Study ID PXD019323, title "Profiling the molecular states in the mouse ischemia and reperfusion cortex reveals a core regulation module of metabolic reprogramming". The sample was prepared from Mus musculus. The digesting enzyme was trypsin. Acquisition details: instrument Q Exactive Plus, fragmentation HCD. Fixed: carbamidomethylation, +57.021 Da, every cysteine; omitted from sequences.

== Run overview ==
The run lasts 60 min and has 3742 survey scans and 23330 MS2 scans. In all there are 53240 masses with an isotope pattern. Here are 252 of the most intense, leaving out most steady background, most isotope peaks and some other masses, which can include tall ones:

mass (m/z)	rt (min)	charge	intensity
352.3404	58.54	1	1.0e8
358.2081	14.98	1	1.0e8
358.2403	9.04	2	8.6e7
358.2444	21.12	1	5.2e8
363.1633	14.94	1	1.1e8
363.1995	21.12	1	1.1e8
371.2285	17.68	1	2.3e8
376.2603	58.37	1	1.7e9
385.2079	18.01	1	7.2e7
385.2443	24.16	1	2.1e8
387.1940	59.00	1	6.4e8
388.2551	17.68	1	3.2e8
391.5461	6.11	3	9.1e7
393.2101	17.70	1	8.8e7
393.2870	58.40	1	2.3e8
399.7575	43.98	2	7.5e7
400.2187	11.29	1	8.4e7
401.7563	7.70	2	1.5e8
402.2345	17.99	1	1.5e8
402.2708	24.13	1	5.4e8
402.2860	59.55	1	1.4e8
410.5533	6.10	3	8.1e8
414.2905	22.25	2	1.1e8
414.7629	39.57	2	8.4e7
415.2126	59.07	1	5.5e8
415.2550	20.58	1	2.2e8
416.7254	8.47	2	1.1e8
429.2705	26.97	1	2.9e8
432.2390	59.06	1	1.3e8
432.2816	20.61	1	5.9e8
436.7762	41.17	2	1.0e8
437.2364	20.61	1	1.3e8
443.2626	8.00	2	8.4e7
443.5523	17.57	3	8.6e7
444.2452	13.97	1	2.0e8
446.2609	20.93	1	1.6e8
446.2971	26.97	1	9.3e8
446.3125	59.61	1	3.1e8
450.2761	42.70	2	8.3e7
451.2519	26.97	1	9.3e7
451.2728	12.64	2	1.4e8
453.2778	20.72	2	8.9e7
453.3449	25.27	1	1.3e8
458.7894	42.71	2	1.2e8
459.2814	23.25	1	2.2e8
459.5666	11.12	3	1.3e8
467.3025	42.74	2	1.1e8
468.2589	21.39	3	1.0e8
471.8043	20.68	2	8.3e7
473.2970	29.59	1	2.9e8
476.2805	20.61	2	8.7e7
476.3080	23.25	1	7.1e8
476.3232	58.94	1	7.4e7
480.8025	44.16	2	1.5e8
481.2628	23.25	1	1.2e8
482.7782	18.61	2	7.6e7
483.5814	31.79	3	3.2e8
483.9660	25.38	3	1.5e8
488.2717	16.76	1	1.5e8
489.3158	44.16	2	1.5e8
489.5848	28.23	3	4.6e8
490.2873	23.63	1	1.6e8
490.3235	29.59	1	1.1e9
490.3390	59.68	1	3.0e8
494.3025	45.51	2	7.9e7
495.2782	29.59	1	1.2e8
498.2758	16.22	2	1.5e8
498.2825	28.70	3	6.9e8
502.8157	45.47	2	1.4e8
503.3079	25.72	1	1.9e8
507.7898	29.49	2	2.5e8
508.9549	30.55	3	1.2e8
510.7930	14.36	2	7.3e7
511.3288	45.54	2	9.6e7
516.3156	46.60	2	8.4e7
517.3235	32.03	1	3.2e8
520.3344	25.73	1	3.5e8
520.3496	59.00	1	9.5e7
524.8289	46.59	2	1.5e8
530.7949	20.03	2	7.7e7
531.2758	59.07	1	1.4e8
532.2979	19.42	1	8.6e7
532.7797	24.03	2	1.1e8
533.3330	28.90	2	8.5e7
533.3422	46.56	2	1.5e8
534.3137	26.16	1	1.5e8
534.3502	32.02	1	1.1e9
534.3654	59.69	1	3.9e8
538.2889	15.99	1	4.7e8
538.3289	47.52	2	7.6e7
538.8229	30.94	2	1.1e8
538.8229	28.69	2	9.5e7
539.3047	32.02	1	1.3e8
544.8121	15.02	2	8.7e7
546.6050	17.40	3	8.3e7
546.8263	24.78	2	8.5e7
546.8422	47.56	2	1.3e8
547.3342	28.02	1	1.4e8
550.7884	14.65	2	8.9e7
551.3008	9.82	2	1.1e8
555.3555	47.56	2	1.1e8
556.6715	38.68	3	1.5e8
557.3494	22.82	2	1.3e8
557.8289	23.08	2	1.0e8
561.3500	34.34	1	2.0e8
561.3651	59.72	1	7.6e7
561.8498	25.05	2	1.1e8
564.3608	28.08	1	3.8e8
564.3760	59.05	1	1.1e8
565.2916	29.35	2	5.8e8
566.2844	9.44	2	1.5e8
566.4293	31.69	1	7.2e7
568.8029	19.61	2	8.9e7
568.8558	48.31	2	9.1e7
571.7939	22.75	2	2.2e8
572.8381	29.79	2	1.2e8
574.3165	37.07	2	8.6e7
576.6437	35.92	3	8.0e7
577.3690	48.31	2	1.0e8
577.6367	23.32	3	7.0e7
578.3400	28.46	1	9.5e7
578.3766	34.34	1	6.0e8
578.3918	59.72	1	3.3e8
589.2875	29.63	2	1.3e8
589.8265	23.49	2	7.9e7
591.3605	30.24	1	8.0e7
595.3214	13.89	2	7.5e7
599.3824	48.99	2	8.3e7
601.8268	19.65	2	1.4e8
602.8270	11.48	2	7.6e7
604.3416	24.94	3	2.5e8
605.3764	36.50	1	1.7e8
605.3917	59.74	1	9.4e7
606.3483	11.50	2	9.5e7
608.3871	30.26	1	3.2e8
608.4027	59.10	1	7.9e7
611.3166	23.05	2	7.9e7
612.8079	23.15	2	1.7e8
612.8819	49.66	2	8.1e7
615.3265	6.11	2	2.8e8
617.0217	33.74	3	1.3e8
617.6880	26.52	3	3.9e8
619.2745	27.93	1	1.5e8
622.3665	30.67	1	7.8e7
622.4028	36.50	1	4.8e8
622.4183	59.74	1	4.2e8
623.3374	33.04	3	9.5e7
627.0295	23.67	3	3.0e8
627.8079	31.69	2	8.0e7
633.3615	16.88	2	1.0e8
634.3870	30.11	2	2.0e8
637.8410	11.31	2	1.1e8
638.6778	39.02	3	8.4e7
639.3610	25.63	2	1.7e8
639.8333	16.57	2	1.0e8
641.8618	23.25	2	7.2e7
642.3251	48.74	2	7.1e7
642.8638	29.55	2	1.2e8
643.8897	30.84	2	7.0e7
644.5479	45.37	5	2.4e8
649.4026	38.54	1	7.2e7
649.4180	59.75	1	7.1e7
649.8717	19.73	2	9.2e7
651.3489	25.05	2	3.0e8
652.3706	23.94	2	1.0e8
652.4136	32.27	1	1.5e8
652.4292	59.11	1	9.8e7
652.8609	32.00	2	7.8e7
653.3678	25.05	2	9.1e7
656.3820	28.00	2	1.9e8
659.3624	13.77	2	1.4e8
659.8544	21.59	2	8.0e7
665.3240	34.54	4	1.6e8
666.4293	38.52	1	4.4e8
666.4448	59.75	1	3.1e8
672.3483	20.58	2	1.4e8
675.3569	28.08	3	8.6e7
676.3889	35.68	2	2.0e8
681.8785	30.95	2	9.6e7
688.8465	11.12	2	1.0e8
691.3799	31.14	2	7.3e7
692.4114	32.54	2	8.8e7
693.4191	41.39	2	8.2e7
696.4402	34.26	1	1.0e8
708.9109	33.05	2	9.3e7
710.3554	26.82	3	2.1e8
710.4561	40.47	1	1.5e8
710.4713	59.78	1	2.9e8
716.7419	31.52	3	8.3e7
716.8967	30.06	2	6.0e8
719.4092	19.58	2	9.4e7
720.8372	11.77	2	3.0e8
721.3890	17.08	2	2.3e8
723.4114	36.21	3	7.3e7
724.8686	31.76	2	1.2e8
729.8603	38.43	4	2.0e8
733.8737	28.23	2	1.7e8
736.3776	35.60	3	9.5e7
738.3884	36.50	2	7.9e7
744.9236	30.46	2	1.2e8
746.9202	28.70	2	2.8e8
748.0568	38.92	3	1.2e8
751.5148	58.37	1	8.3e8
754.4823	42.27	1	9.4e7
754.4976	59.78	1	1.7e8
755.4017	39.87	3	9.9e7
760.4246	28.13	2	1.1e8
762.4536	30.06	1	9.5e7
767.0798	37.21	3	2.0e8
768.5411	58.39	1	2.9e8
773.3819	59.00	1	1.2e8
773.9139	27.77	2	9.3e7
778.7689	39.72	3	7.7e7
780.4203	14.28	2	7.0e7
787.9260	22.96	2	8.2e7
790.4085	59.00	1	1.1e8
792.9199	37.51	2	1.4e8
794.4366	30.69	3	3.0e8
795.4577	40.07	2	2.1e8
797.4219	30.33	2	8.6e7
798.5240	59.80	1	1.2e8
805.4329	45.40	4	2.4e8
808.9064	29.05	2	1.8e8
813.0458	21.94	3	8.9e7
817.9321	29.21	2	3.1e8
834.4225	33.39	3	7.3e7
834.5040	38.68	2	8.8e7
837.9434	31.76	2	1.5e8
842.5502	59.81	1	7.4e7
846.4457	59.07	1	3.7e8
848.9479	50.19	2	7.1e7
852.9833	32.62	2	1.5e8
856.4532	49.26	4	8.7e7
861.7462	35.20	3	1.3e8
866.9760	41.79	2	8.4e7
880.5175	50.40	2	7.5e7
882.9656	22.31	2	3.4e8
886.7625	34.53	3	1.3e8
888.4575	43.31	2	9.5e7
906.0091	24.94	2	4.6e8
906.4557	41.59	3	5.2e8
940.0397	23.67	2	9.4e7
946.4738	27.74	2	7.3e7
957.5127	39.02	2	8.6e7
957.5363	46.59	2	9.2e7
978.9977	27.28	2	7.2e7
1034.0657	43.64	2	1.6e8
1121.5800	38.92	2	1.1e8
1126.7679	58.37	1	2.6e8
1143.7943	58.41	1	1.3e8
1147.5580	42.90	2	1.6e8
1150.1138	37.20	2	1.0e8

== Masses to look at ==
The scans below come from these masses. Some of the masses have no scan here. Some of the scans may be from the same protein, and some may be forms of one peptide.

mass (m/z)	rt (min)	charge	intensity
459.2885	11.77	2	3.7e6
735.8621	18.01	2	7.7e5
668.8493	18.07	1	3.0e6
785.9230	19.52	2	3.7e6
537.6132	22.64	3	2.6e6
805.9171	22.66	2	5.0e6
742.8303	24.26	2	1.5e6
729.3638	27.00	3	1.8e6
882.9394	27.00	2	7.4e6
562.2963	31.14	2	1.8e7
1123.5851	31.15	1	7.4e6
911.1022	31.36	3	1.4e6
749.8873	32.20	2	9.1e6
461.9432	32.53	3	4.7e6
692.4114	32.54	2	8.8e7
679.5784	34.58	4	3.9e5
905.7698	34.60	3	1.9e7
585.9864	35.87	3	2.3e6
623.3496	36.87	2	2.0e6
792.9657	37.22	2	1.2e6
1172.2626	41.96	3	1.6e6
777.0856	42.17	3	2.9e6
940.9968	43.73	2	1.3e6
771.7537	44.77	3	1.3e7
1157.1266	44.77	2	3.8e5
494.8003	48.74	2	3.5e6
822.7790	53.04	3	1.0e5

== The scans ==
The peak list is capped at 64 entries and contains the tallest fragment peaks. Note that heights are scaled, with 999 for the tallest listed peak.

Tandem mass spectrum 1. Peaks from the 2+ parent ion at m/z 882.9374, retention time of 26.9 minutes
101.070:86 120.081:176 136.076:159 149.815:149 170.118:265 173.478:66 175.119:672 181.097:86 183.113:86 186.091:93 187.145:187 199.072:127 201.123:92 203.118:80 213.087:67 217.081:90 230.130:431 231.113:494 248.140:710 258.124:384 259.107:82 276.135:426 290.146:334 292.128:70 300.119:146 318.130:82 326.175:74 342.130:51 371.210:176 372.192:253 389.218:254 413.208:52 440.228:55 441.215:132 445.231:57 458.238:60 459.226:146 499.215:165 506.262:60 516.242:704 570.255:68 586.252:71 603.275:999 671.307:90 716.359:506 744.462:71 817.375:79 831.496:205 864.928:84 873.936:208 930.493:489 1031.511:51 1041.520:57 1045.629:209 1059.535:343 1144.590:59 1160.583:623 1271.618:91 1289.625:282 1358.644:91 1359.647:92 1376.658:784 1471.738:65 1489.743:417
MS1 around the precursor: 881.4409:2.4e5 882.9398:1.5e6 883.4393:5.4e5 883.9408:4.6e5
Fragment ions:
ion	m/z
y1	175.119
y2	290.146
y4	516.242
y5	603.275
y6	716.359
y7	930.493
y8	1059.535
y9	1160.583
y10	1289.625
y11	1376.658
y12	1489.743
b2	276.135
b3	389.218
y4-NH3	499.215
y5-NH3	586.252
y8-H2O	1041.520
y10-H2O	1271.618
y11-H2O	1358.644
y12-H2O	1471.738
b2-H2O	258.124
b2-NH3	259.107
b3-H2O	371.210
b3-NH3	372.192
b4-H2O	458.238
b4-NH3	459.226
b7-H2O	817.375
b8-H2O	1031.511
b9-H2O	1144.590
a1	101.070
a2	248.140
parent-H2O++	873.936
internal-LS-H2O	183.113
internal-SE-H2O	199.072
internal-LS	201.123
internal-SE	217.081
internal-SET-H2O	300.119
internal-SET	318.130
internal-PED	342.130
internal-TEK(+86.04)	445.231
F immonium	120.081
y11-H2O isotope	1359.647
Best candidate: QFLSETEK(+86.04)LSPEDR
Conf.: 90%

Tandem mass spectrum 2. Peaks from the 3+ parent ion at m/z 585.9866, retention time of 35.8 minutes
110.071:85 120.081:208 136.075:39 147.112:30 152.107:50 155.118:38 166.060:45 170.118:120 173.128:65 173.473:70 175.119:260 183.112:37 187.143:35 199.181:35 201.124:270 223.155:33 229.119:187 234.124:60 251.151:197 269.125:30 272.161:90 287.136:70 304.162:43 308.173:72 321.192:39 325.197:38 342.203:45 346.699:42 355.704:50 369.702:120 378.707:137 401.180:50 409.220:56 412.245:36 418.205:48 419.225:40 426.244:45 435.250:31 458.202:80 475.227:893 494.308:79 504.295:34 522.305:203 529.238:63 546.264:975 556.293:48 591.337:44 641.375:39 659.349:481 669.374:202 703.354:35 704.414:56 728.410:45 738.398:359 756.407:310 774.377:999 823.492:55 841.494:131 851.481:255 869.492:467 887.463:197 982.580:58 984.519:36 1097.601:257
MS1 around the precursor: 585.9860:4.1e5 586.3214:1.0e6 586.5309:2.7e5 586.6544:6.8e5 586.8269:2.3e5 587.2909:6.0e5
Fragment ions:
ion	m/z
y1	175.119
y2	304.162
y3	418.205
y4	475.227
y5	546.264
y6	659.349
y7	774.377
y8	887.463
b2	251.151
b3	308.173
b4	522.305
b5	669.374
b6	756.407
b6++	378.707
b7	869.492
b7++	435.250
b8	982.580
b9	1097.601
y2-NH3	287.136
y3-NH3	401.180
y4-NH3	458.202
y5-NH3	529.238
b4-H2O	504.295
b6-H2O	738.398
b6-H2O++	369.702
b7-H2O	851.481
b7-H2O++	426.244
a2	223.155
a4	494.308
a5	641.375
a6	728.410
a7	841.494
internal-SL-CO	173.128
internal-SL-H2O	183.112
internal-SL	201.124
internal-ID	229.119
internal-GK(+86.04)	272.161
internal-LID	342.203
internal-HGK(+86.04)	409.220
internal-HGK(+86.04)F	556.293
H immonium	110.071
F immonium	120.081
Best candidate: LHGK(+86.04)FSLIDLAGNER
Conf.: 90%

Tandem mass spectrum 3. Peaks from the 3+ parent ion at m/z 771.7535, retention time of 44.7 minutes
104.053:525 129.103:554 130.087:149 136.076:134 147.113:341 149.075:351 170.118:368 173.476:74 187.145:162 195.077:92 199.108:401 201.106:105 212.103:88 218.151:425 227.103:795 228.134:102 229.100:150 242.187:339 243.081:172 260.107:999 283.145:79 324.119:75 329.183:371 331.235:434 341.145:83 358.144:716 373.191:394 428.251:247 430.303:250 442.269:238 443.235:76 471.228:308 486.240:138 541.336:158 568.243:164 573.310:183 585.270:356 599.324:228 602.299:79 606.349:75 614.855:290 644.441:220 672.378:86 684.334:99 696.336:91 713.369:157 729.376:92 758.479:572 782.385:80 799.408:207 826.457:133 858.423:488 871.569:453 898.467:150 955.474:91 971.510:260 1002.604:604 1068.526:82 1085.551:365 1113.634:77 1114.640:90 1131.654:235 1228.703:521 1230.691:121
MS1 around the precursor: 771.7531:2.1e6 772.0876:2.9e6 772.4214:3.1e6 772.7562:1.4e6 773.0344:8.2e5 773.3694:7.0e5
Fragment ions:
ion	m/z
y1	147.113
y2	218.151
y3	331.235
y4	430.303
y5	644.441
y6	758.479
y7	871.569
y8	1002.604
y9	1131.654
y10	1228.703
y10++	614.855
b2	260.107
b3	373.191
b6	729.376
b7	858.423
b8	971.510
b9	1085.551
y1-H2O	129.103
y1-NH3	130.087
y9-H2O	1113.634
y15-NH3++	898.467
b2-NH3	243.081
b9-NH3	1068.526
internal-PE-CO	199.108
internal-PM-CO	201.106
internal-NP	212.103
internal-PE	227.103
internal-IN	228.134
internal-PM	229.100
internal-LK	242.187
internal-NK(+86.04)	329.183
internal-NPE	341.145
internal-PME	358.144
internal-NK(+86.04)V	428.251
internal-LNK(+86.04)	442.269
internal-PMEI	471.228
internal-KPME	486.240
internal-LNK(+86.04)V	541.336
internal-MLNK(+86.04)	573.310
internal-PMEIN	585.270
internal-PEMLNK(+86.04)	799.408
M immonium	104.053
y9-H2O isotope	1114.640
Best candidate: MQLKPMEINPEMLNK(+86.04)VLAK
Conf.: 90%

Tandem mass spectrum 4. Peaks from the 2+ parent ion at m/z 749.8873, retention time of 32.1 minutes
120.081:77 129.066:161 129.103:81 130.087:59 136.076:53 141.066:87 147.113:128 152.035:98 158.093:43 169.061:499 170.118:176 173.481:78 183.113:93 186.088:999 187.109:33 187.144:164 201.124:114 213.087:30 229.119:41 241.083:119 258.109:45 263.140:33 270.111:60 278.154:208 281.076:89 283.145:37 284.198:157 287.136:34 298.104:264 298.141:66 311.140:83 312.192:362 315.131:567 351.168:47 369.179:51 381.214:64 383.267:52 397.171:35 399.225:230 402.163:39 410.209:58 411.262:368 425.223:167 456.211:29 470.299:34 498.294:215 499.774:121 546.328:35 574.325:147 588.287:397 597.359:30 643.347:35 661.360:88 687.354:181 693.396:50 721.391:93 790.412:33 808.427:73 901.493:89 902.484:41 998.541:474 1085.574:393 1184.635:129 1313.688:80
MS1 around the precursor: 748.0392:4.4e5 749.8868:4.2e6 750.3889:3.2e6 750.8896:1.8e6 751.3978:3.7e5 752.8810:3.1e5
Fragment ions:
ion	m/z
y1	147.113
y2	278.154
y3	425.223
y4	588.287
y5	687.354
y6	901.493
y7	998.541
y7++	499.774
y8	1085.574
y9	1184.635
y10	1313.688
b2	186.088
b3	315.131
y1-H2O	129.103
y1-NH3	130.087
b2-NH3	169.061
b3-NH3	298.104
b4-NH3	397.171
a2	158.093
a3	287.136
internal-VS	187.109
internal-EV-CO	201.124
internal-EV	229.119
internal-QE	258.109
internal-VY	263.140
internal-YF-CO	283.145
internal-PK(+86.04)-CO	284.198
internal-YF	311.140
internal-PK(+86.04)	312.192
internal-SPK(+86.04)-H2O	381.214
internal-SPK(+86.04)	399.225
internal-VYF	410.209
internal-PK(+86.04)V	411.262
internal-VSPK(+86.04)	498.294
internal-PK(+86.04)VY	574.325
internal-PK(+86.04)VYF	721.391
F immonium	120.081
Y immonium	136.076
Best candidate: GQEVSPK(+86.04)VYFMK
Conf.: 90%

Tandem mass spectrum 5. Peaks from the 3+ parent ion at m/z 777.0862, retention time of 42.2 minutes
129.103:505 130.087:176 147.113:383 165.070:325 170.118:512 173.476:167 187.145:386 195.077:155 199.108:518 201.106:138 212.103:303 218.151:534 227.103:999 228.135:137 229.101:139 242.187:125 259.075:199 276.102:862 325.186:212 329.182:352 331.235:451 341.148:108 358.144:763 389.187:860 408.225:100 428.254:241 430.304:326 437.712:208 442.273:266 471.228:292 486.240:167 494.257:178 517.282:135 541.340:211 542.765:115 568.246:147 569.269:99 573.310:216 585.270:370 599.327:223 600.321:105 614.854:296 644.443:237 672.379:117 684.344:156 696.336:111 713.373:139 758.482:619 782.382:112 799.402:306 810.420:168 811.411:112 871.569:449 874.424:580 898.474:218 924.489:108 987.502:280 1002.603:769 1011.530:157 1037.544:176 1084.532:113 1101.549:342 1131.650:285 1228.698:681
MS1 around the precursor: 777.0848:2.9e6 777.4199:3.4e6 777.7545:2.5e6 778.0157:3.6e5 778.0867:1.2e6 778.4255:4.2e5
Relative to scan 3, the neutral mass is about 16.00 Da heavier. Shared peaks include that scan's y4, y5, y6, y7, y8, y9, y10 and y10++. Moved by the same mass: scan 3's b2 to 276.102, b3 to 389.187, b7 to 874.424, b8 to 987.502, b9 to 1101.549.
Fragment ions:
ion	m/z
y1	147.113
y2	218.151
y3	331.235
y4	430.304
y5	644.443
y6	758.482
y7	871.569
y8	1002.603
y9	1131.650
y10	1228.698
y10++	614.854
b2	276.102
b3	389.187
b4	517.282
b7	874.424
b7++	437.712
b8	987.502
b8++	494.257
b9	1101.549
y1-H2O	129.103
y1-NH3	130.087
y15-NH3++	898.474
b2-CH4SO	212.103
b2-NH3	259.075
b3-CH4SO	325.186
b7-CH4SO	810.420
b9-CH4SO	1037.544
b9-NH3	1084.532
b9-NH3++	542.765
internal-PE-CO	199.108
internal-PM-CO	201.106
internal-PE	227.103
internal-IN	228.135
internal-PM	229.101
internal-LK	242.187
internal-NK(+86.04)	329.182
internal-NPE	341.148
internal-PME	358.144
internal-NK(+86.04)V	428.254
internal-PMEI	471.228
internal-KPME	486.240
internal-LNK(+86.04)V	541.340
internal-MLNK(+86.04)	573.310
internal-PMEIN	585.270
internal-PEMLNK(+86.04)	799.402
Best candidate: M(+15.99)QLKPMEINPEMLNK(+86.04)VLAK
Conf.: 90%

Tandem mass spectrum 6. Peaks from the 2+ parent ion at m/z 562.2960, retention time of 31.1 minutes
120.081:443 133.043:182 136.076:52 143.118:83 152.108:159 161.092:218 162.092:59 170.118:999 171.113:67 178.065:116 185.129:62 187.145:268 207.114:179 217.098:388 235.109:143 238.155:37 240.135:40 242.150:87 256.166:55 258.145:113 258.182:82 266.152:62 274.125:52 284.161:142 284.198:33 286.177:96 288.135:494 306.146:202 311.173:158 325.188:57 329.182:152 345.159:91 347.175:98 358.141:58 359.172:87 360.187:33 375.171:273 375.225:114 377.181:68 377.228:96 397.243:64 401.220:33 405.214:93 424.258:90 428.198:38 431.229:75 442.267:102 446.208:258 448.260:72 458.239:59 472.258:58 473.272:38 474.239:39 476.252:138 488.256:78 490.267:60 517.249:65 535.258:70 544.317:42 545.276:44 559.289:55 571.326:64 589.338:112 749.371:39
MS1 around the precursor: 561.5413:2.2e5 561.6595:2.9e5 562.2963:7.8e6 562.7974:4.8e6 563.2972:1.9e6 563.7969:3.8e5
Fragment ions:
ion	m/z
y2	161.092
y3	375.225
y4	535.258
b2	235.109
b3	306.146
b4	405.214
b5	476.252
b6	589.338
b7	749.371
y4-H2O	517.249
b2-H2O	217.098
b3-H2O	288.135
b5-H2O	458.239
b6-H2O	571.326
a2	207.114
a5	448.260
internal-SAV-H2O	240.135
internal-AVA	242.150
internal-SAV	258.145
internal-VAL	284.198
internal-SAVA	329.182
internal-ALC	345.159
internal-CK(+86.04)A	446.208
internal-LCK(+86.04)	488.256
internal-ALCK(+86.04)	559.289
F immonium	120.081
C(cam) immonium	133.043
Best candidate: FSAVALCK(+86.04)AA
Conf.: 90%

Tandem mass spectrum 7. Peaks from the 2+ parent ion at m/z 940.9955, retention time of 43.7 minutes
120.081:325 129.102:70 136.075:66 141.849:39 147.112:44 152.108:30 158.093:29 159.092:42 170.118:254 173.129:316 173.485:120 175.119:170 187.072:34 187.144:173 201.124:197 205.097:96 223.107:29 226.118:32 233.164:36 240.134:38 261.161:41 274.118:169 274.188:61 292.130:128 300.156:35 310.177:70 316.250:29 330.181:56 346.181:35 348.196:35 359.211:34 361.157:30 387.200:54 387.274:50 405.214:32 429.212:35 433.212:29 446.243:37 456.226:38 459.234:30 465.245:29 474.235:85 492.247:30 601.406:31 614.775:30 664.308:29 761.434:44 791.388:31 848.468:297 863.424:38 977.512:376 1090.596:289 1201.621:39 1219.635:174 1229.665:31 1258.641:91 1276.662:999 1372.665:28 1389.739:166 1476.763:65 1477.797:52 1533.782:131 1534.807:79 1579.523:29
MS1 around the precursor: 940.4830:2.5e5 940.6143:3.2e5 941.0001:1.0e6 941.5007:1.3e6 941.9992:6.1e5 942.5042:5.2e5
Fragment ions:
ion	m/z
y1	175.119
y2	274.188
y3	387.274
y4	601.406
y5	761.434
y6	848.468
y7	977.512
y8	1090.596
y9	1219.635
y10	1276.662
y11	1389.739
y12	1476.763
y13	1533.782
b2	201.124
b3	348.196
b4	405.214
b5	492.247
b8	791.388
y1-NH3	158.093
y9-H2O	1201.621
y10-H2O	1258.641
b3-H2O	330.181
b4-H2O	387.200
b5-H2O	474.235
a2	173.129
internal-GE	187.072
internal-FG	205.097
internal-LF-CO	233.164
internal-LF	261.161
internal-FGS-H2O	274.118
internal-FGS	292.130
internal-IGE	300.156
F immonium	120.081
Best candidate: SLFGSIGEIESCK(+86.04)LVR
Conf.: 90%

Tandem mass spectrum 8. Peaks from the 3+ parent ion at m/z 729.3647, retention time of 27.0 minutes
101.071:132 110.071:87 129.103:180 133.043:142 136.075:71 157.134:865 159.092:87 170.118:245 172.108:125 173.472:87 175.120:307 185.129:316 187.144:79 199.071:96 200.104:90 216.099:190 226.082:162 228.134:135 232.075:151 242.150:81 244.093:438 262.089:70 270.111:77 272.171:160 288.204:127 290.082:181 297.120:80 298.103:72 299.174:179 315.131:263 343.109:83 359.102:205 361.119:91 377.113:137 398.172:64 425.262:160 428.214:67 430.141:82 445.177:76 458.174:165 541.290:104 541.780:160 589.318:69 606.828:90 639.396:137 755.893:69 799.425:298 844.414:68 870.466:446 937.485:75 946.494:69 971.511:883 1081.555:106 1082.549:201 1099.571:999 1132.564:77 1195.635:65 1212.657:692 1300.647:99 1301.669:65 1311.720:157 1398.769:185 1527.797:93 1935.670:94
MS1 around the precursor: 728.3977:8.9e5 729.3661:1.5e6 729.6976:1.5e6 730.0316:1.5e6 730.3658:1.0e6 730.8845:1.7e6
Fragment ions:
ion	m/z
y1	175.120
y2	288.204
y3	425.262
y4	639.396
y5	799.425
y6	870.466
y7	971.511
y8	1099.571
y9	1212.657
y9++	606.828
y10	1311.720
y11	1398.769
y12	1527.797
y13++	844.414
b2	185.129
b3	299.174
b4	428.214
y8-H2O	1081.555
y8-NH3	1082.549
y8-H2O++	541.290
y8-NH3++	541.780
y9-NH3	1195.635
y12-NH3++	755.893
a2	157.134
internal-NE-CO	216.099
internal-NE-H2O	226.082
internal-LN	228.134
internal-AC	232.075
internal-IQ	242.150
internal-NE	244.093
internal-CE	290.082
internal-NEA-H2O	297.120
internal-NEA	315.131
internal-EAC-H2O	343.109
internal-CES-H2O	359.102
internal-EAC	361.119
internal-CES	377.113
Q immonium	101.071
H immonium	110.071
C(cam) immonium	133.043
Best candidate: ALNEACESVIQTACK(+86.04)HIR
Conf.: 90%

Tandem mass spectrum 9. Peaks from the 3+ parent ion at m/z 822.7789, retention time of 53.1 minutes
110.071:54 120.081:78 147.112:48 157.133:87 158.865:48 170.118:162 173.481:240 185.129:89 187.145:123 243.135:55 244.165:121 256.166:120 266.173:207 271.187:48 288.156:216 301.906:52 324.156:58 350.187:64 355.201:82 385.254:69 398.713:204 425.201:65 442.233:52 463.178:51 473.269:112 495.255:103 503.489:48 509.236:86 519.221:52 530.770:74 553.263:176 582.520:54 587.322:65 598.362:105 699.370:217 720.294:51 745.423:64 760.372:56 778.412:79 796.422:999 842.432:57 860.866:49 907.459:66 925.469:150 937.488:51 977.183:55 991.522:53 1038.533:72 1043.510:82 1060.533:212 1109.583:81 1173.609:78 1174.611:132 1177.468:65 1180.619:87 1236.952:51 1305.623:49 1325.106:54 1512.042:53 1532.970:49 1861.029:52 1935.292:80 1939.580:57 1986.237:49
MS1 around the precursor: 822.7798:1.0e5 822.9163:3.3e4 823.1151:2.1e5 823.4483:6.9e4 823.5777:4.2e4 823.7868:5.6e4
Fragment ions:
ion	m/z
y1	147.112
y2	244.165
y4	473.269
y6	699.370
y6++	350.187
y7	796.422
y7++	398.713
y8	925.469
y9	1038.533
y10	1109.583
y11	1180.619
b5	598.362
b6	745.423
b8++	495.255
b9	1060.533
b9++	530.770
b10	1173.609
b10++	587.322
y3-NH3	355.201
y7-H2O	778.412
y8-H2O	907.459
b7-H2O	842.432
b9-NH3	1043.510
internal-AI-CO	157.133
internal-AI	185.129
internal-LE	243.135
internal-LAA	256.166
internal-EPP	324.156
internal-PPET	425.201
internal-PPETQ	553.263
F immonium	120.081
Best candidate: GLK(+86.04)NVFDEAILAALEPPETQPK
Conf.: 85%

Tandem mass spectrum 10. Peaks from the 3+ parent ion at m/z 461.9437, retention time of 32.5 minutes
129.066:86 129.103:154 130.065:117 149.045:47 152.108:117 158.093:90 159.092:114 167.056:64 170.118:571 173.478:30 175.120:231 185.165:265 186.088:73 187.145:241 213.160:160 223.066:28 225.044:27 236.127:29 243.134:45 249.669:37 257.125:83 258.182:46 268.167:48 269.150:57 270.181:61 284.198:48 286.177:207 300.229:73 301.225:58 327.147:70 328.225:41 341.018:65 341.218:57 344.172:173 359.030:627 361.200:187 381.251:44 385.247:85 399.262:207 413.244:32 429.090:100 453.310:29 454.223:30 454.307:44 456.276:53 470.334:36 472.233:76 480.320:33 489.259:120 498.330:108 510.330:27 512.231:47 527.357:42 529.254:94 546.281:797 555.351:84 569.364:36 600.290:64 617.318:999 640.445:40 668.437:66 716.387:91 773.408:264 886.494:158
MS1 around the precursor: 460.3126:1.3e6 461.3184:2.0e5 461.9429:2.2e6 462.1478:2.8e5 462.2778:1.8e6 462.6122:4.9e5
Fragment ions:
ion	m/z
y1	175.120
y2	361.200
y3	489.259
y4	546.281
y5	617.318
y6	716.387
y7	773.408
y8	886.494
b2	213.160
b3	284.198
b4	498.330
b4++	249.669
b6	668.437
y1-NH3	158.093
y2-NH3	344.172
y3-NH3	472.233
y4-NH3	529.254
y5-NH3	600.290
b4-H2O	480.320
a2	185.165
a4	470.334
a6	640.445
internal-AG	129.066
internal-GQ	186.088
internal-AGQ	257.125
internal-AK(+86.04)-CO	258.182
internal-LGV	270.181
internal-AK(+86.04)	286.177
internal-K(+86.04)L-CO	300.229
internal-K(+86.04)L	328.225
internal-LGVA	341.218
internal-K(+86.04)LG	385.247
internal-LAK(+86.04)	399.262
W immonium	159.092
Best candidate: VLAK(+86.04)LGVAGQWR
Conf.: 90%

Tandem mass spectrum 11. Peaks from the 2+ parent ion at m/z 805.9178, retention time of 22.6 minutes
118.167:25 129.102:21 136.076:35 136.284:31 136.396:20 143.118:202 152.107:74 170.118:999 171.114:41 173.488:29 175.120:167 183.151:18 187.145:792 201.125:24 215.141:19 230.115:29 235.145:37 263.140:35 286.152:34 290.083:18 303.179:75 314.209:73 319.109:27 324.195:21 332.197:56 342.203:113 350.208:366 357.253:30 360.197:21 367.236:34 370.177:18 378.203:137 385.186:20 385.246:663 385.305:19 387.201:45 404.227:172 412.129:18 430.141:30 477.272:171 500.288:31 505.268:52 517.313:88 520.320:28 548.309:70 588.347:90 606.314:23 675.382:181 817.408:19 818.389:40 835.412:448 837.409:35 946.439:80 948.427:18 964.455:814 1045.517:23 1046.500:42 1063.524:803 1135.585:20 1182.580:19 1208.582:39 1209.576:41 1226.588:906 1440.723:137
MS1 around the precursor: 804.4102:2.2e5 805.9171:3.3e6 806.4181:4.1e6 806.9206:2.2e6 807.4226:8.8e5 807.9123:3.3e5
Fragment ions:
ion	m/z
y1	175.120
y2	303.179
y3	404.227
y4	517.313
y5	588.347
y6	675.382
y7	835.412
y8	964.455
y9	1063.524
y10	1226.588
y11	1440.723
b2	171.114
b3	385.246
b4	548.309
y2-NH3	286.152
y3-NH3	387.201
y4-NH3	500.288
y7-H2O	817.408
y7-NH3	818.389
y8-H2O	946.439
y9-H2O	1045.517
y9-NH3	1046.500
y10-H2O	1208.582
b3-H2O	367.236
a2	143.118
a3	357.253
internal-LT-CO	187.145
internal-LT	215.141
internal-TQ	230.115
internal-YV-CO	235.145
internal-YV	263.140
internal-EC	290.083
internal-VK(+86.04)	314.209
internal-CSA	319.109
internal-K(+86.04)Y-CO	350.208
internal-K(+86.04)Y	378.203
internal-VK(+86.04)Y	477.272
internal-K(+86.04)YVE	606.314
Y immonium	136.076
y10-H2O isotope	1209.576
Best candidate: AVK(+86.04)YVECSALTQR
Conf.: 90%

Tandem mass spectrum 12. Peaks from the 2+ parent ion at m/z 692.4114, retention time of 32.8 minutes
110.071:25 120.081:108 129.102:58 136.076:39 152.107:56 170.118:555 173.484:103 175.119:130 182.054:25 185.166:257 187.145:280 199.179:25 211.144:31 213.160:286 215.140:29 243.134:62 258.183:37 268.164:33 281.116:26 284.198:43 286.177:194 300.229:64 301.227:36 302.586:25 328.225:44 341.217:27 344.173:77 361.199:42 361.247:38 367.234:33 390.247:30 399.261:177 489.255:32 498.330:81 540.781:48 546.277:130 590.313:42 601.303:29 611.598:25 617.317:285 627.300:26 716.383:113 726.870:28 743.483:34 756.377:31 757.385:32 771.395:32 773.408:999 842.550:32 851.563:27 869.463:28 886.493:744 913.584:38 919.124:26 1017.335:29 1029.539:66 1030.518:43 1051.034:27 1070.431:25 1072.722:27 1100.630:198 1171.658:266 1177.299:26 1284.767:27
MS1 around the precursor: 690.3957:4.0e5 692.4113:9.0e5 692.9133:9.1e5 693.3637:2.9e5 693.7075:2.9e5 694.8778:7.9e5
Same neutral mass as scan 10, at another charge and at about the same time. The peaks in common include scan 10's y1, y2, y3, y4, y5, y6, y7 and y8.
Fragment ions:
ion	m/z
y1	175.119
y2	361.199
y3	489.255
y4	546.277
y5	617.317
y6	716.383
y7	773.408
y8	886.493
y9	1100.630
y10	1171.658
b2	213.160
b3	284.198
b4	498.330
y2-NH3	344.173
y7-NH3	756.377
y8-NH3	869.463
a2	185.166
internal-AK(+86.04)-CO	258.183
internal-AK(+86.04)	286.177
internal-K(+86.04)L-CO	300.229
internal-K(+86.04)L	328.225
internal-LGVA	341.217
internal-LAK(+86.04)	399.261
Best candidate: VLAK(+86.04)LGVAGQWR
Conf.: 90%

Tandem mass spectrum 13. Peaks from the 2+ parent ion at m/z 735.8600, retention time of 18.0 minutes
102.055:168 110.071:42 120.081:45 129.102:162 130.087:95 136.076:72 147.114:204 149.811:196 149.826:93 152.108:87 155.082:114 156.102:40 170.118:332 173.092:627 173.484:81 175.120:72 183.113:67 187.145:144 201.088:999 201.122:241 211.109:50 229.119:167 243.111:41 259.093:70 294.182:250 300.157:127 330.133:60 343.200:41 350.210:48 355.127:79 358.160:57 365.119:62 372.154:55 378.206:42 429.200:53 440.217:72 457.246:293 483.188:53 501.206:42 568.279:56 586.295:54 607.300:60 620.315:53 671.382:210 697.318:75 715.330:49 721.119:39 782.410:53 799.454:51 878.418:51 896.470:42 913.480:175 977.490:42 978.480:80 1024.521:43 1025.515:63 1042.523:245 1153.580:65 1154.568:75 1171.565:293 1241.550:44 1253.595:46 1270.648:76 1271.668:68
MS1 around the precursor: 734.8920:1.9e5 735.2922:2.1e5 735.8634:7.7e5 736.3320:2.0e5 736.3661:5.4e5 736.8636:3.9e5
Fragment ions:
ion	m/z
y1	147.114
y2	294.182
y3	457.246
y4	671.382
y6	913.480
y7	1042.523
y8	1171.565
y8++	586.295
y9	1270.648
b2	201.088
b3	300.157
b4	429.200
y1-H2O	129.102
y1-NH3	130.087
y3-NH3	440.217
y5-NH3	782.410
y7-H2O	1024.521
y9-NH3	1253.595
a2	173.092
internal-EV-H2O	211.109
internal-EV	229.119
internal-NQ	243.111
internal-EE	259.093
internal-QK(+86.04)	343.200
internal-K(+86.04)Y-CO	350.210
internal-EVE	358.160
internal-ENQ	372.154
internal-K(+86.04)Y	378.206
E immonium	102.055
F immonium	120.081
Y immonium	136.076
Best candidate: AEVEENQK(+86.04)YFK
Conf.: 90%

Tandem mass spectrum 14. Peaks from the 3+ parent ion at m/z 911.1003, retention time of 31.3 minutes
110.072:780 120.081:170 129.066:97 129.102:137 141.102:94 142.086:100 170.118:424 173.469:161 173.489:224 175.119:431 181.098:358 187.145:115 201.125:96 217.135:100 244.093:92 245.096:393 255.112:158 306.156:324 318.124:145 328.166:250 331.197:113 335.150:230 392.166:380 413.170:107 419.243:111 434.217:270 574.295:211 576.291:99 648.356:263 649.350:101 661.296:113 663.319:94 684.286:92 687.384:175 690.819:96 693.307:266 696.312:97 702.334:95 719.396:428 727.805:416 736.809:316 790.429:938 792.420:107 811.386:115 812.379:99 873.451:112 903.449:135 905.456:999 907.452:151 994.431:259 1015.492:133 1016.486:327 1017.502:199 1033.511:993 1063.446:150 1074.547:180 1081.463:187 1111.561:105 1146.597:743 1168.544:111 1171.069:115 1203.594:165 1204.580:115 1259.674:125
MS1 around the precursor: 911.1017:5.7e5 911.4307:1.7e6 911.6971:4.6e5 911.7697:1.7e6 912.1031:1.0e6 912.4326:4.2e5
Fragment ions:
ion	m/z
y1	175.119
y2	335.150
y3	434.217
y4	648.356
y5	719.396
y6	790.429
y7	905.456
y8	1033.511
y9	1146.597
y10	1259.674
y18++	1015.492
b2	245.096
b3	392.166
b6	702.334
b13++	693.307
b14++	736.809
y2-NH3	318.124
y8-NH3	1016.486
b2-CH4SO	181.098
b3-CH4SO	328.166
b9-CH4SO	903.449
b13-H2O++	684.286
b14-H2O++	727.805
internal-GA	129.066
internal-SL	201.125
internal-QD	244.093
internal-PVNHGA	576.291
H immonium	110.072
F immonium	120.081
Best candidate: M(+15.99)PFPVNHGASSEDSLLQDAAK(+86.04)VCR
Conf.: 90%

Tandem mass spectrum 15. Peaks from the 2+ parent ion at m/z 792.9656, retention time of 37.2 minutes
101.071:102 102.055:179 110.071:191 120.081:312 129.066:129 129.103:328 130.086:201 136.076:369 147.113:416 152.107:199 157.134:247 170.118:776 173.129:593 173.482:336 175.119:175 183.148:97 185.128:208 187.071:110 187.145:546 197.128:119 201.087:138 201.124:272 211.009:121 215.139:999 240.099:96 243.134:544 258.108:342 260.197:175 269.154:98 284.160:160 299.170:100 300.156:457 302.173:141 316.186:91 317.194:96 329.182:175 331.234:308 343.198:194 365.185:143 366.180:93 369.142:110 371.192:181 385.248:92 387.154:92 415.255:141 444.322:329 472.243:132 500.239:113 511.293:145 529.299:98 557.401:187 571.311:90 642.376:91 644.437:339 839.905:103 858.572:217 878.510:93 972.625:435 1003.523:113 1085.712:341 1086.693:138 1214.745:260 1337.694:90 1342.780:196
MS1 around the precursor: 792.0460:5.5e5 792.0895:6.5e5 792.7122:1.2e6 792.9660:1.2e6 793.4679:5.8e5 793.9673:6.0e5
Fragment ions:
ion	m/z
y1	147.113
y2	260.197
y3	331.234
y4	444.322
y5	557.401
y6	644.437
y7	858.572
y8	972.625
y9	1085.712
y10	1214.745
y12	1342.780
b2	243.134
b3	300.156
b4	371.192
b5	500.239
b10++	571.311
y1-H2O	129.103
y1-NH3	130.086
a2	215.139
a4	343.198
a5	472.243
internal-EGA-H2O	240.099
internal-EGA	258.108
internal-SLLA	385.248
internal-EGAE	387.154
internal-K(+86.04)SL	415.255
internal-INK(+86.04)S	529.299
E immonium	102.055
Best candidate: LEGAEINK(+86.04)SLLALK
Conf.: 90%

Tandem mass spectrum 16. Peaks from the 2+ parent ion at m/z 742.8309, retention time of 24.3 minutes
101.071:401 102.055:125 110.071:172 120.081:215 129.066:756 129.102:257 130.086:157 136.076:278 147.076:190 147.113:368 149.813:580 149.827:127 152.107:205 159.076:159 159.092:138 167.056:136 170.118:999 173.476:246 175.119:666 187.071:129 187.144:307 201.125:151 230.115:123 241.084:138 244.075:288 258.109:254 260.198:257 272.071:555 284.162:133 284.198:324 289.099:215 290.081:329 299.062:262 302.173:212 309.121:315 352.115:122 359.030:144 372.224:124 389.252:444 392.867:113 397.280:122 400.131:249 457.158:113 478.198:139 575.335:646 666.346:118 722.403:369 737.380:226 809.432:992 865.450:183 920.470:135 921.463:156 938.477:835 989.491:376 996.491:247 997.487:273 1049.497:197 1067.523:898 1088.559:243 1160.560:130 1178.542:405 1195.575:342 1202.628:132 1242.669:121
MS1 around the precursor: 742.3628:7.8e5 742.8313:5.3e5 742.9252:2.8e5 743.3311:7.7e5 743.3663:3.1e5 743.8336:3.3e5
Fragment ions:
ion	m/z
y1	175.119
y2	389.252
y3	575.335
y4	722.403
y5	809.432
y6	938.477
y7	1067.523
y8	1195.575
b2	290.081
y2-NH3	372.224
y6-H2O	920.470
y6-NH3	921.463
y7-H2O	1049.497
y8-NH3	1178.542
b2-H2O	272.071
b3-H2O	400.131
a1	102.055
internal-QE-CO	230.115
internal-QE	258.109
internal-CQ	289.099
Q immonium	101.071
F immonium	120.081
W immonium	159.092
Best candidate: ECQEESFWK(+86.04)R
Conf.: 90%

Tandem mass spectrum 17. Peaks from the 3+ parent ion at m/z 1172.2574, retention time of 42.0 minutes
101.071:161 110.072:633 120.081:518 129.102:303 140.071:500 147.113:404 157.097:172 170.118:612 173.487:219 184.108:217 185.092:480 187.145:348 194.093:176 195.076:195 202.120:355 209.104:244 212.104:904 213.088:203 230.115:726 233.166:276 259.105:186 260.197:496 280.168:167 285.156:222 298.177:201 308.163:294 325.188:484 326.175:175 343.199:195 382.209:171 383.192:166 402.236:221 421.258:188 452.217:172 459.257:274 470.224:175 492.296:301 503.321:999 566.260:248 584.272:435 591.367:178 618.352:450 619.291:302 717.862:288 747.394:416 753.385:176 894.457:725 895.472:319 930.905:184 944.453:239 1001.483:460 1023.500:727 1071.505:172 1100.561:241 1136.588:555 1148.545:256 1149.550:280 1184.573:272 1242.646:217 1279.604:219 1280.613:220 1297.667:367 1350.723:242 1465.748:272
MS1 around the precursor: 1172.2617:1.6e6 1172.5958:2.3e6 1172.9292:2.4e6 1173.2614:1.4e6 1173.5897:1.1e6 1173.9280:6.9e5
Fragment ions:
ion	m/z
y1	147.113
y2	260.197
y5	503.321
y6	618.352
y7	747.394
y8	894.457
y9	1023.500
y10	1136.588
y11	1350.723
y12	1465.748
y19++	1100.561
b2	230.115
b3	343.199
y1-H2O	129.102
b2-H2O	212.104
b2-NH3	213.088
b3-H2O	325.188
b3-NH3	326.175
b4-H2O	382.209
b4-NH3	383.192
b6-NH3	584.272
b11-H2O	1071.505
b12-H2O	1184.573
b13-H2O	1297.667
b14-H2O++	717.862
b15-H2O++	753.385
b18-H2O++	895.472
a1	101.071
a2	202.120
internal-HA	209.104
internal-GNS	259.105
internal-IGN	285.156
internal-GLIH	421.258
H immonium	110.072
F immonium	120.081
Best candidate: QTIGNSCGTIGLIHAVANNQDK(+86.04)LEFEDGSVLK
Conf.: 40%

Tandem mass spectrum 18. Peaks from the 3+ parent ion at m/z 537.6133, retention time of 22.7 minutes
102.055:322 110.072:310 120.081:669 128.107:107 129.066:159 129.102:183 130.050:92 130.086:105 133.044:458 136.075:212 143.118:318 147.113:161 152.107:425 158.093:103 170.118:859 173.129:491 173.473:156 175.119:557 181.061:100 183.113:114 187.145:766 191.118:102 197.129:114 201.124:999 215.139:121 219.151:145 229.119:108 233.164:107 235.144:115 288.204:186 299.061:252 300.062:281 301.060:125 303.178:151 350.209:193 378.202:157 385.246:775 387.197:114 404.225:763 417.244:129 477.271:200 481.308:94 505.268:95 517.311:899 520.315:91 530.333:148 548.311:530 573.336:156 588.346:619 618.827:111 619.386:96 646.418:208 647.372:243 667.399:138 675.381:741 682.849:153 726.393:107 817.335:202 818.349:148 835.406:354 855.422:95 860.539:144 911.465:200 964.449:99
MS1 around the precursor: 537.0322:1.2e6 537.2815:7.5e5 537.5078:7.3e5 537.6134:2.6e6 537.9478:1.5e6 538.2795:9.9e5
The same neutral mass as scan 11, at another charge and at about the same time. Recurring here: scan 11's y1, y2, y3, y4, y5, y6, y7 and y8.
Fragment ions:
ion	m/z
y1	175.119
y2	303.178
y3	404.225
y4	517.311
y5	588.346
y6	675.381
y7	835.406
y8	964.449
b3	385.246
b4	548.311
b5	647.372
y1-NH3	158.093
y3-NH3	387.197
a2	143.118
a4	520.315
a5	619.386
internal-VK(+86.04)Y	477.271
E immonium	102.055
C(cam) immonium	133.044
Y immonium	136.075
Best candidate: AVK(+86.04)YVECSALTQR
Conf.: 90%

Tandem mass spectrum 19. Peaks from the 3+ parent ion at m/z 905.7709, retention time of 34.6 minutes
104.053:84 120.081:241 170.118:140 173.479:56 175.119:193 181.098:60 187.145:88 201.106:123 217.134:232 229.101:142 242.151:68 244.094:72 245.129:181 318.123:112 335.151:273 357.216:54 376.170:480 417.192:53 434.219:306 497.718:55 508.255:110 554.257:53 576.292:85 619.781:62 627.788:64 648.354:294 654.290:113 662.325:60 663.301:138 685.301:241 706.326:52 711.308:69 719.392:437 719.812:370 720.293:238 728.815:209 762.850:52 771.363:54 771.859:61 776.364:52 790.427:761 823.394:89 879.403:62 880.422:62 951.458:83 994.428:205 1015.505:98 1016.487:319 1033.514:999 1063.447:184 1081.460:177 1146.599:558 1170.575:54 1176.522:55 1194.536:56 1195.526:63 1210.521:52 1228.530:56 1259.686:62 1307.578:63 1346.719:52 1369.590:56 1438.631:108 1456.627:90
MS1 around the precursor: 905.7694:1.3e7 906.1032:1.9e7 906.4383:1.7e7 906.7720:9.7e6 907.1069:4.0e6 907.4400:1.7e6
Compared with scan 14, this peptide measures about 15.99 Da lighter. Recurring here: that scan's y2, y3, y4, y5, y6, y8, y9 and y10. Shifted by that mass, divided by the ion's charge: that scan's b2 to 229.101, b3 to 376.170, b13++ to 685.301, b14++ to 728.815.
Fragment ions:
ion	m/z
y1	175.119
y2	335.151
y3	434.219
y4	648.354
y5	719.392
y6	790.427
y8	1033.514
y9	1146.599
y10	1259.686
y11	1346.719
y21++	1170.575
b2	229.101
b3	376.170
b7	823.394
b8	880.422
b9	951.458
b12++	627.788
b13	1369.590
b13++	685.301
b14	1456.627
b14++	728.815
y2-NH3	318.123
y3-NH3	417.192
y8-H2O	1015.505
y8-NH3	1016.487
y8-H2O++	508.255
b11-H2O++	554.257
b14-H2O	1438.631
b14-H2O++	719.812
b14-NH3++	720.293
a2	201.106
internal-PF-CO	217.134
internal-LQ	242.151
internal-QD	244.094
internal-PF	245.129
internal-AAK(+86.04)	357.216
internal-PVNHGA	576.292
M immonium	104.053
F immonium	120.081
Best candidate: MPFPVNHGASSEDSLLQDAAK(+86.04)VCR
Conf.: 90%

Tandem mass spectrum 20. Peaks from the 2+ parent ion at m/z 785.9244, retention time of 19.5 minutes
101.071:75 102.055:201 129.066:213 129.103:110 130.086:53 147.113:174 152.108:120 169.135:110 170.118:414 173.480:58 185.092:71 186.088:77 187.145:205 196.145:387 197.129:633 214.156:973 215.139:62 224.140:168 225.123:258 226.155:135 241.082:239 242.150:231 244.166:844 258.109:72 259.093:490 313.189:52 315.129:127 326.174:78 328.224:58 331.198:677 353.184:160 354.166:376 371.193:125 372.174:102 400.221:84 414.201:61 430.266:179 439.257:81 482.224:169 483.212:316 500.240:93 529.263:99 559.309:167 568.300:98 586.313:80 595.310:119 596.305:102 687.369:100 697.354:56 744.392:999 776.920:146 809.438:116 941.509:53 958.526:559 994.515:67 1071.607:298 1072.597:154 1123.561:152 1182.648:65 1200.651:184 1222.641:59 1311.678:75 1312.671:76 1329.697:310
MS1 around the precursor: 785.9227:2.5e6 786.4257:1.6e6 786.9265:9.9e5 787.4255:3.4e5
Fragment ions:
ion	m/z
y1	147.113
y2	244.166
y3	331.198
y4	430.266
y5	559.309
y6	687.369
y7	744.392
y8	958.526
y9	1071.607
y10	1200.651
y11	1329.697
b2	242.150
b3	371.193
b4	500.240
y1-H2O	129.103
y1-NH3	130.086
y2-H2O	226.155
y3-H2O	313.189
y10-H2O	1182.648
y11-H2O	1311.678
y11-NH3	1312.671
b2-H2O	224.140
b2-NH3	225.123
b3-H2O	353.184
b3-NH3	354.166
b4-H2O	482.224
b4-NH3	483.212
b5-H2O	595.310
b6-H2O	809.438
b8-H2O	994.515
b9-H2O	1123.561
b10-H2O	1222.641
a1	101.071
a2	214.156
parent-H2O++	776.920
internal-SP	185.092
internal-GQ	186.088
internal-EE-H2O	241.082
internal-QE	258.109
internal-EE	259.093
internal-GQE	315.129
internal-LK(+86.04)	328.224
internal-IEE	372.174
internal-K(+86.04)GQ	400.221
internal-GQEV	414.201
internal-K(+86.04)GQE	529.263
internal-EELK(+86.04)	586.313
E immonium	102.055
Best candidate: QIEELK(+86.04)GQEVSPK
Conf.: 90%

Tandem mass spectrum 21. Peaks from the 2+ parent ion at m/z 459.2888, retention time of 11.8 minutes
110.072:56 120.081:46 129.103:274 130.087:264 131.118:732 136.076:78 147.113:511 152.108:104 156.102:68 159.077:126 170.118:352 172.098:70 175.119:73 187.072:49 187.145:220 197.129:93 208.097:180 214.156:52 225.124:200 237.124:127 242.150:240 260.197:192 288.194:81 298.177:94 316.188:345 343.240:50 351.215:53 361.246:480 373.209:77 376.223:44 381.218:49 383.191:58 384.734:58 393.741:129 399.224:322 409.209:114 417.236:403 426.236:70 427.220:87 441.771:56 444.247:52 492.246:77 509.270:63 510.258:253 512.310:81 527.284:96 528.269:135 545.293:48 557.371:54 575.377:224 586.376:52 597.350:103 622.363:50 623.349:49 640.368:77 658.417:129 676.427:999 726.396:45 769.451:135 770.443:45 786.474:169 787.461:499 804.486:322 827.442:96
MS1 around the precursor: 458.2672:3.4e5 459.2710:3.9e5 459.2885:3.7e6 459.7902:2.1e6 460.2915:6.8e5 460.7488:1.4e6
Fragment ions:
ion	m/z
y1	147.113
y2	260.197
y3	361.246
y4	575.377
y4++	288.194
y5	676.427
y6	804.486
b2	242.150
y1-H2O	129.103
y1-NH3	130.087
y4-H2O	557.371
y5-H2O	658.417
y6-H2O	786.474
y6-NH3	787.461
y6-H2O++	393.741
b2-NH3	225.124
b5-H2O	640.368
a2	214.156
internal-TK(+86.04)-H2O	298.177
internal-TK(+86.04)	316.188
internal-TK(+86.04)T-H2O	399.224
internal-TK(+86.04)T	417.236
internal-QTK(+86.04)-H2O	426.236
internal-QTK(+86.04)	444.247
internal-QTK(+86.04)T	545.293
Best candidate: LQTK(+86.04)TIK
Conf.: 90%

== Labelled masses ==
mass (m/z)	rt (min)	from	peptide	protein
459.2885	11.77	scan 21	LQTK(+86.04)TIK	Elavl4 (or a close relative)
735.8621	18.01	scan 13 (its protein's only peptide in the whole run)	AEVEENQK(+86.04)YFK	Uggt1 (rests on one peptide)
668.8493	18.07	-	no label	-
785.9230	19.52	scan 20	QIEELK(+86.04)GQEVSPK	Uchl1
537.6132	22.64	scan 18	AVK(+86.04)YVECSALTQR	Cdc42
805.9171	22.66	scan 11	AVK(+86.04)YVECSALTQR	Cdc42
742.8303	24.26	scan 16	ECQEESFWK(+86.04)R	Ociad2
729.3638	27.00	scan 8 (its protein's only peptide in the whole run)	ALNEACESVIQTACK(+86.04)HIR	Glg1 (rests on one peptide)
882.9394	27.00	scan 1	QFLSETEK(+86.04)LSPEDR	Uchl1
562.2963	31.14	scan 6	FSAVALCK(+86.04)AA	Uchl1
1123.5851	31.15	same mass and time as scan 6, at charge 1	FSAVALCK(+86.04)AA	Uchl1
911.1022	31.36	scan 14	M(+15.99)PFPVNHGASSEDSLLQDAAK(+86.04)VCR	Uchl1
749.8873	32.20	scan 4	GQEVSPK(+86.04)VYFMK	Uchl1
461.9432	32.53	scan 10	VLAK(+86.04)LGVAGQWR	Uchl1
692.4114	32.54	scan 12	VLAK(+86.04)LGVAGQWR	Uchl1
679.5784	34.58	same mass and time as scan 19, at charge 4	MPFPVNHGASSEDSLLQDAAK(+86.04)VCR	Uchl1
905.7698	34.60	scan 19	MPFPVNHGASSEDSLLQDAAK(+86.04)VCR	Uchl1
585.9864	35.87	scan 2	LHGK(+86.04)FSLIDLAGNER	Kif2a
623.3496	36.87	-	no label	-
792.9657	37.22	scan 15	LEGAEINK(+86.04)SLLALK	Kif2a (or a close relative)
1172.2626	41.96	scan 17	QTIGNSCGTIGLIHAVANNQDK(+86.04)LEFEDGSVLK (only a guess)	Uchl1, if the peptide is right
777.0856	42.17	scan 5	M(+15.99)QLKPMEINPEMLNK(+86.04)VLAK	Uchl1
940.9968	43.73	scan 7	SLFGSIGEIESCK(+86.04)LVR	Elavl4 (or a close relative)
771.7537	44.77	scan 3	MQLKPMEINPEMLNK(+86.04)VLAK	Uchl1
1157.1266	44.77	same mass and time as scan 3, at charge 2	MQLKPMEINPEMLNK(+86.04)VLAK	Uchl1
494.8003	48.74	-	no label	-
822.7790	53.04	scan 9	GLK(+86.04)NVFDEAILAALEPPETQPK	Cdc42

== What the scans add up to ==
- Scans 1, 3, 4, 5, 6, 10, 12, 14, 19 and 20: 7 peptides of Ubiquitin carboxyl-terminal hydrolase isozyme L1 (Uchl1, Q9R0P9). These scans cover residues 1-27, 66-83, 116-129, 179-202 and 214-223 of its 223 residues. Scan 17 may belong here too.
- Scans 2 and 15: 2 peptides of Kinesin-like protein KIF2A (Kif2a, P28740). These scans cover residues 448-462 and 475-488 of its 705 residues. 1 of the peptides could also come from a close relative.
- Scans 7 and 21: 2 peptides of ELAV-like protein 4 (Elavl4, Q61701). These scans cover residues 69-84 and 117-123 of its 385 residues. Each could also come from a close relative.
- Scans 9, 11 and 18: 2 peptides of Isoform 1 of Cell division control protein 42 homolog (Cdc42, P60766-1). These scans cover residues 151-185 of its 191 residues.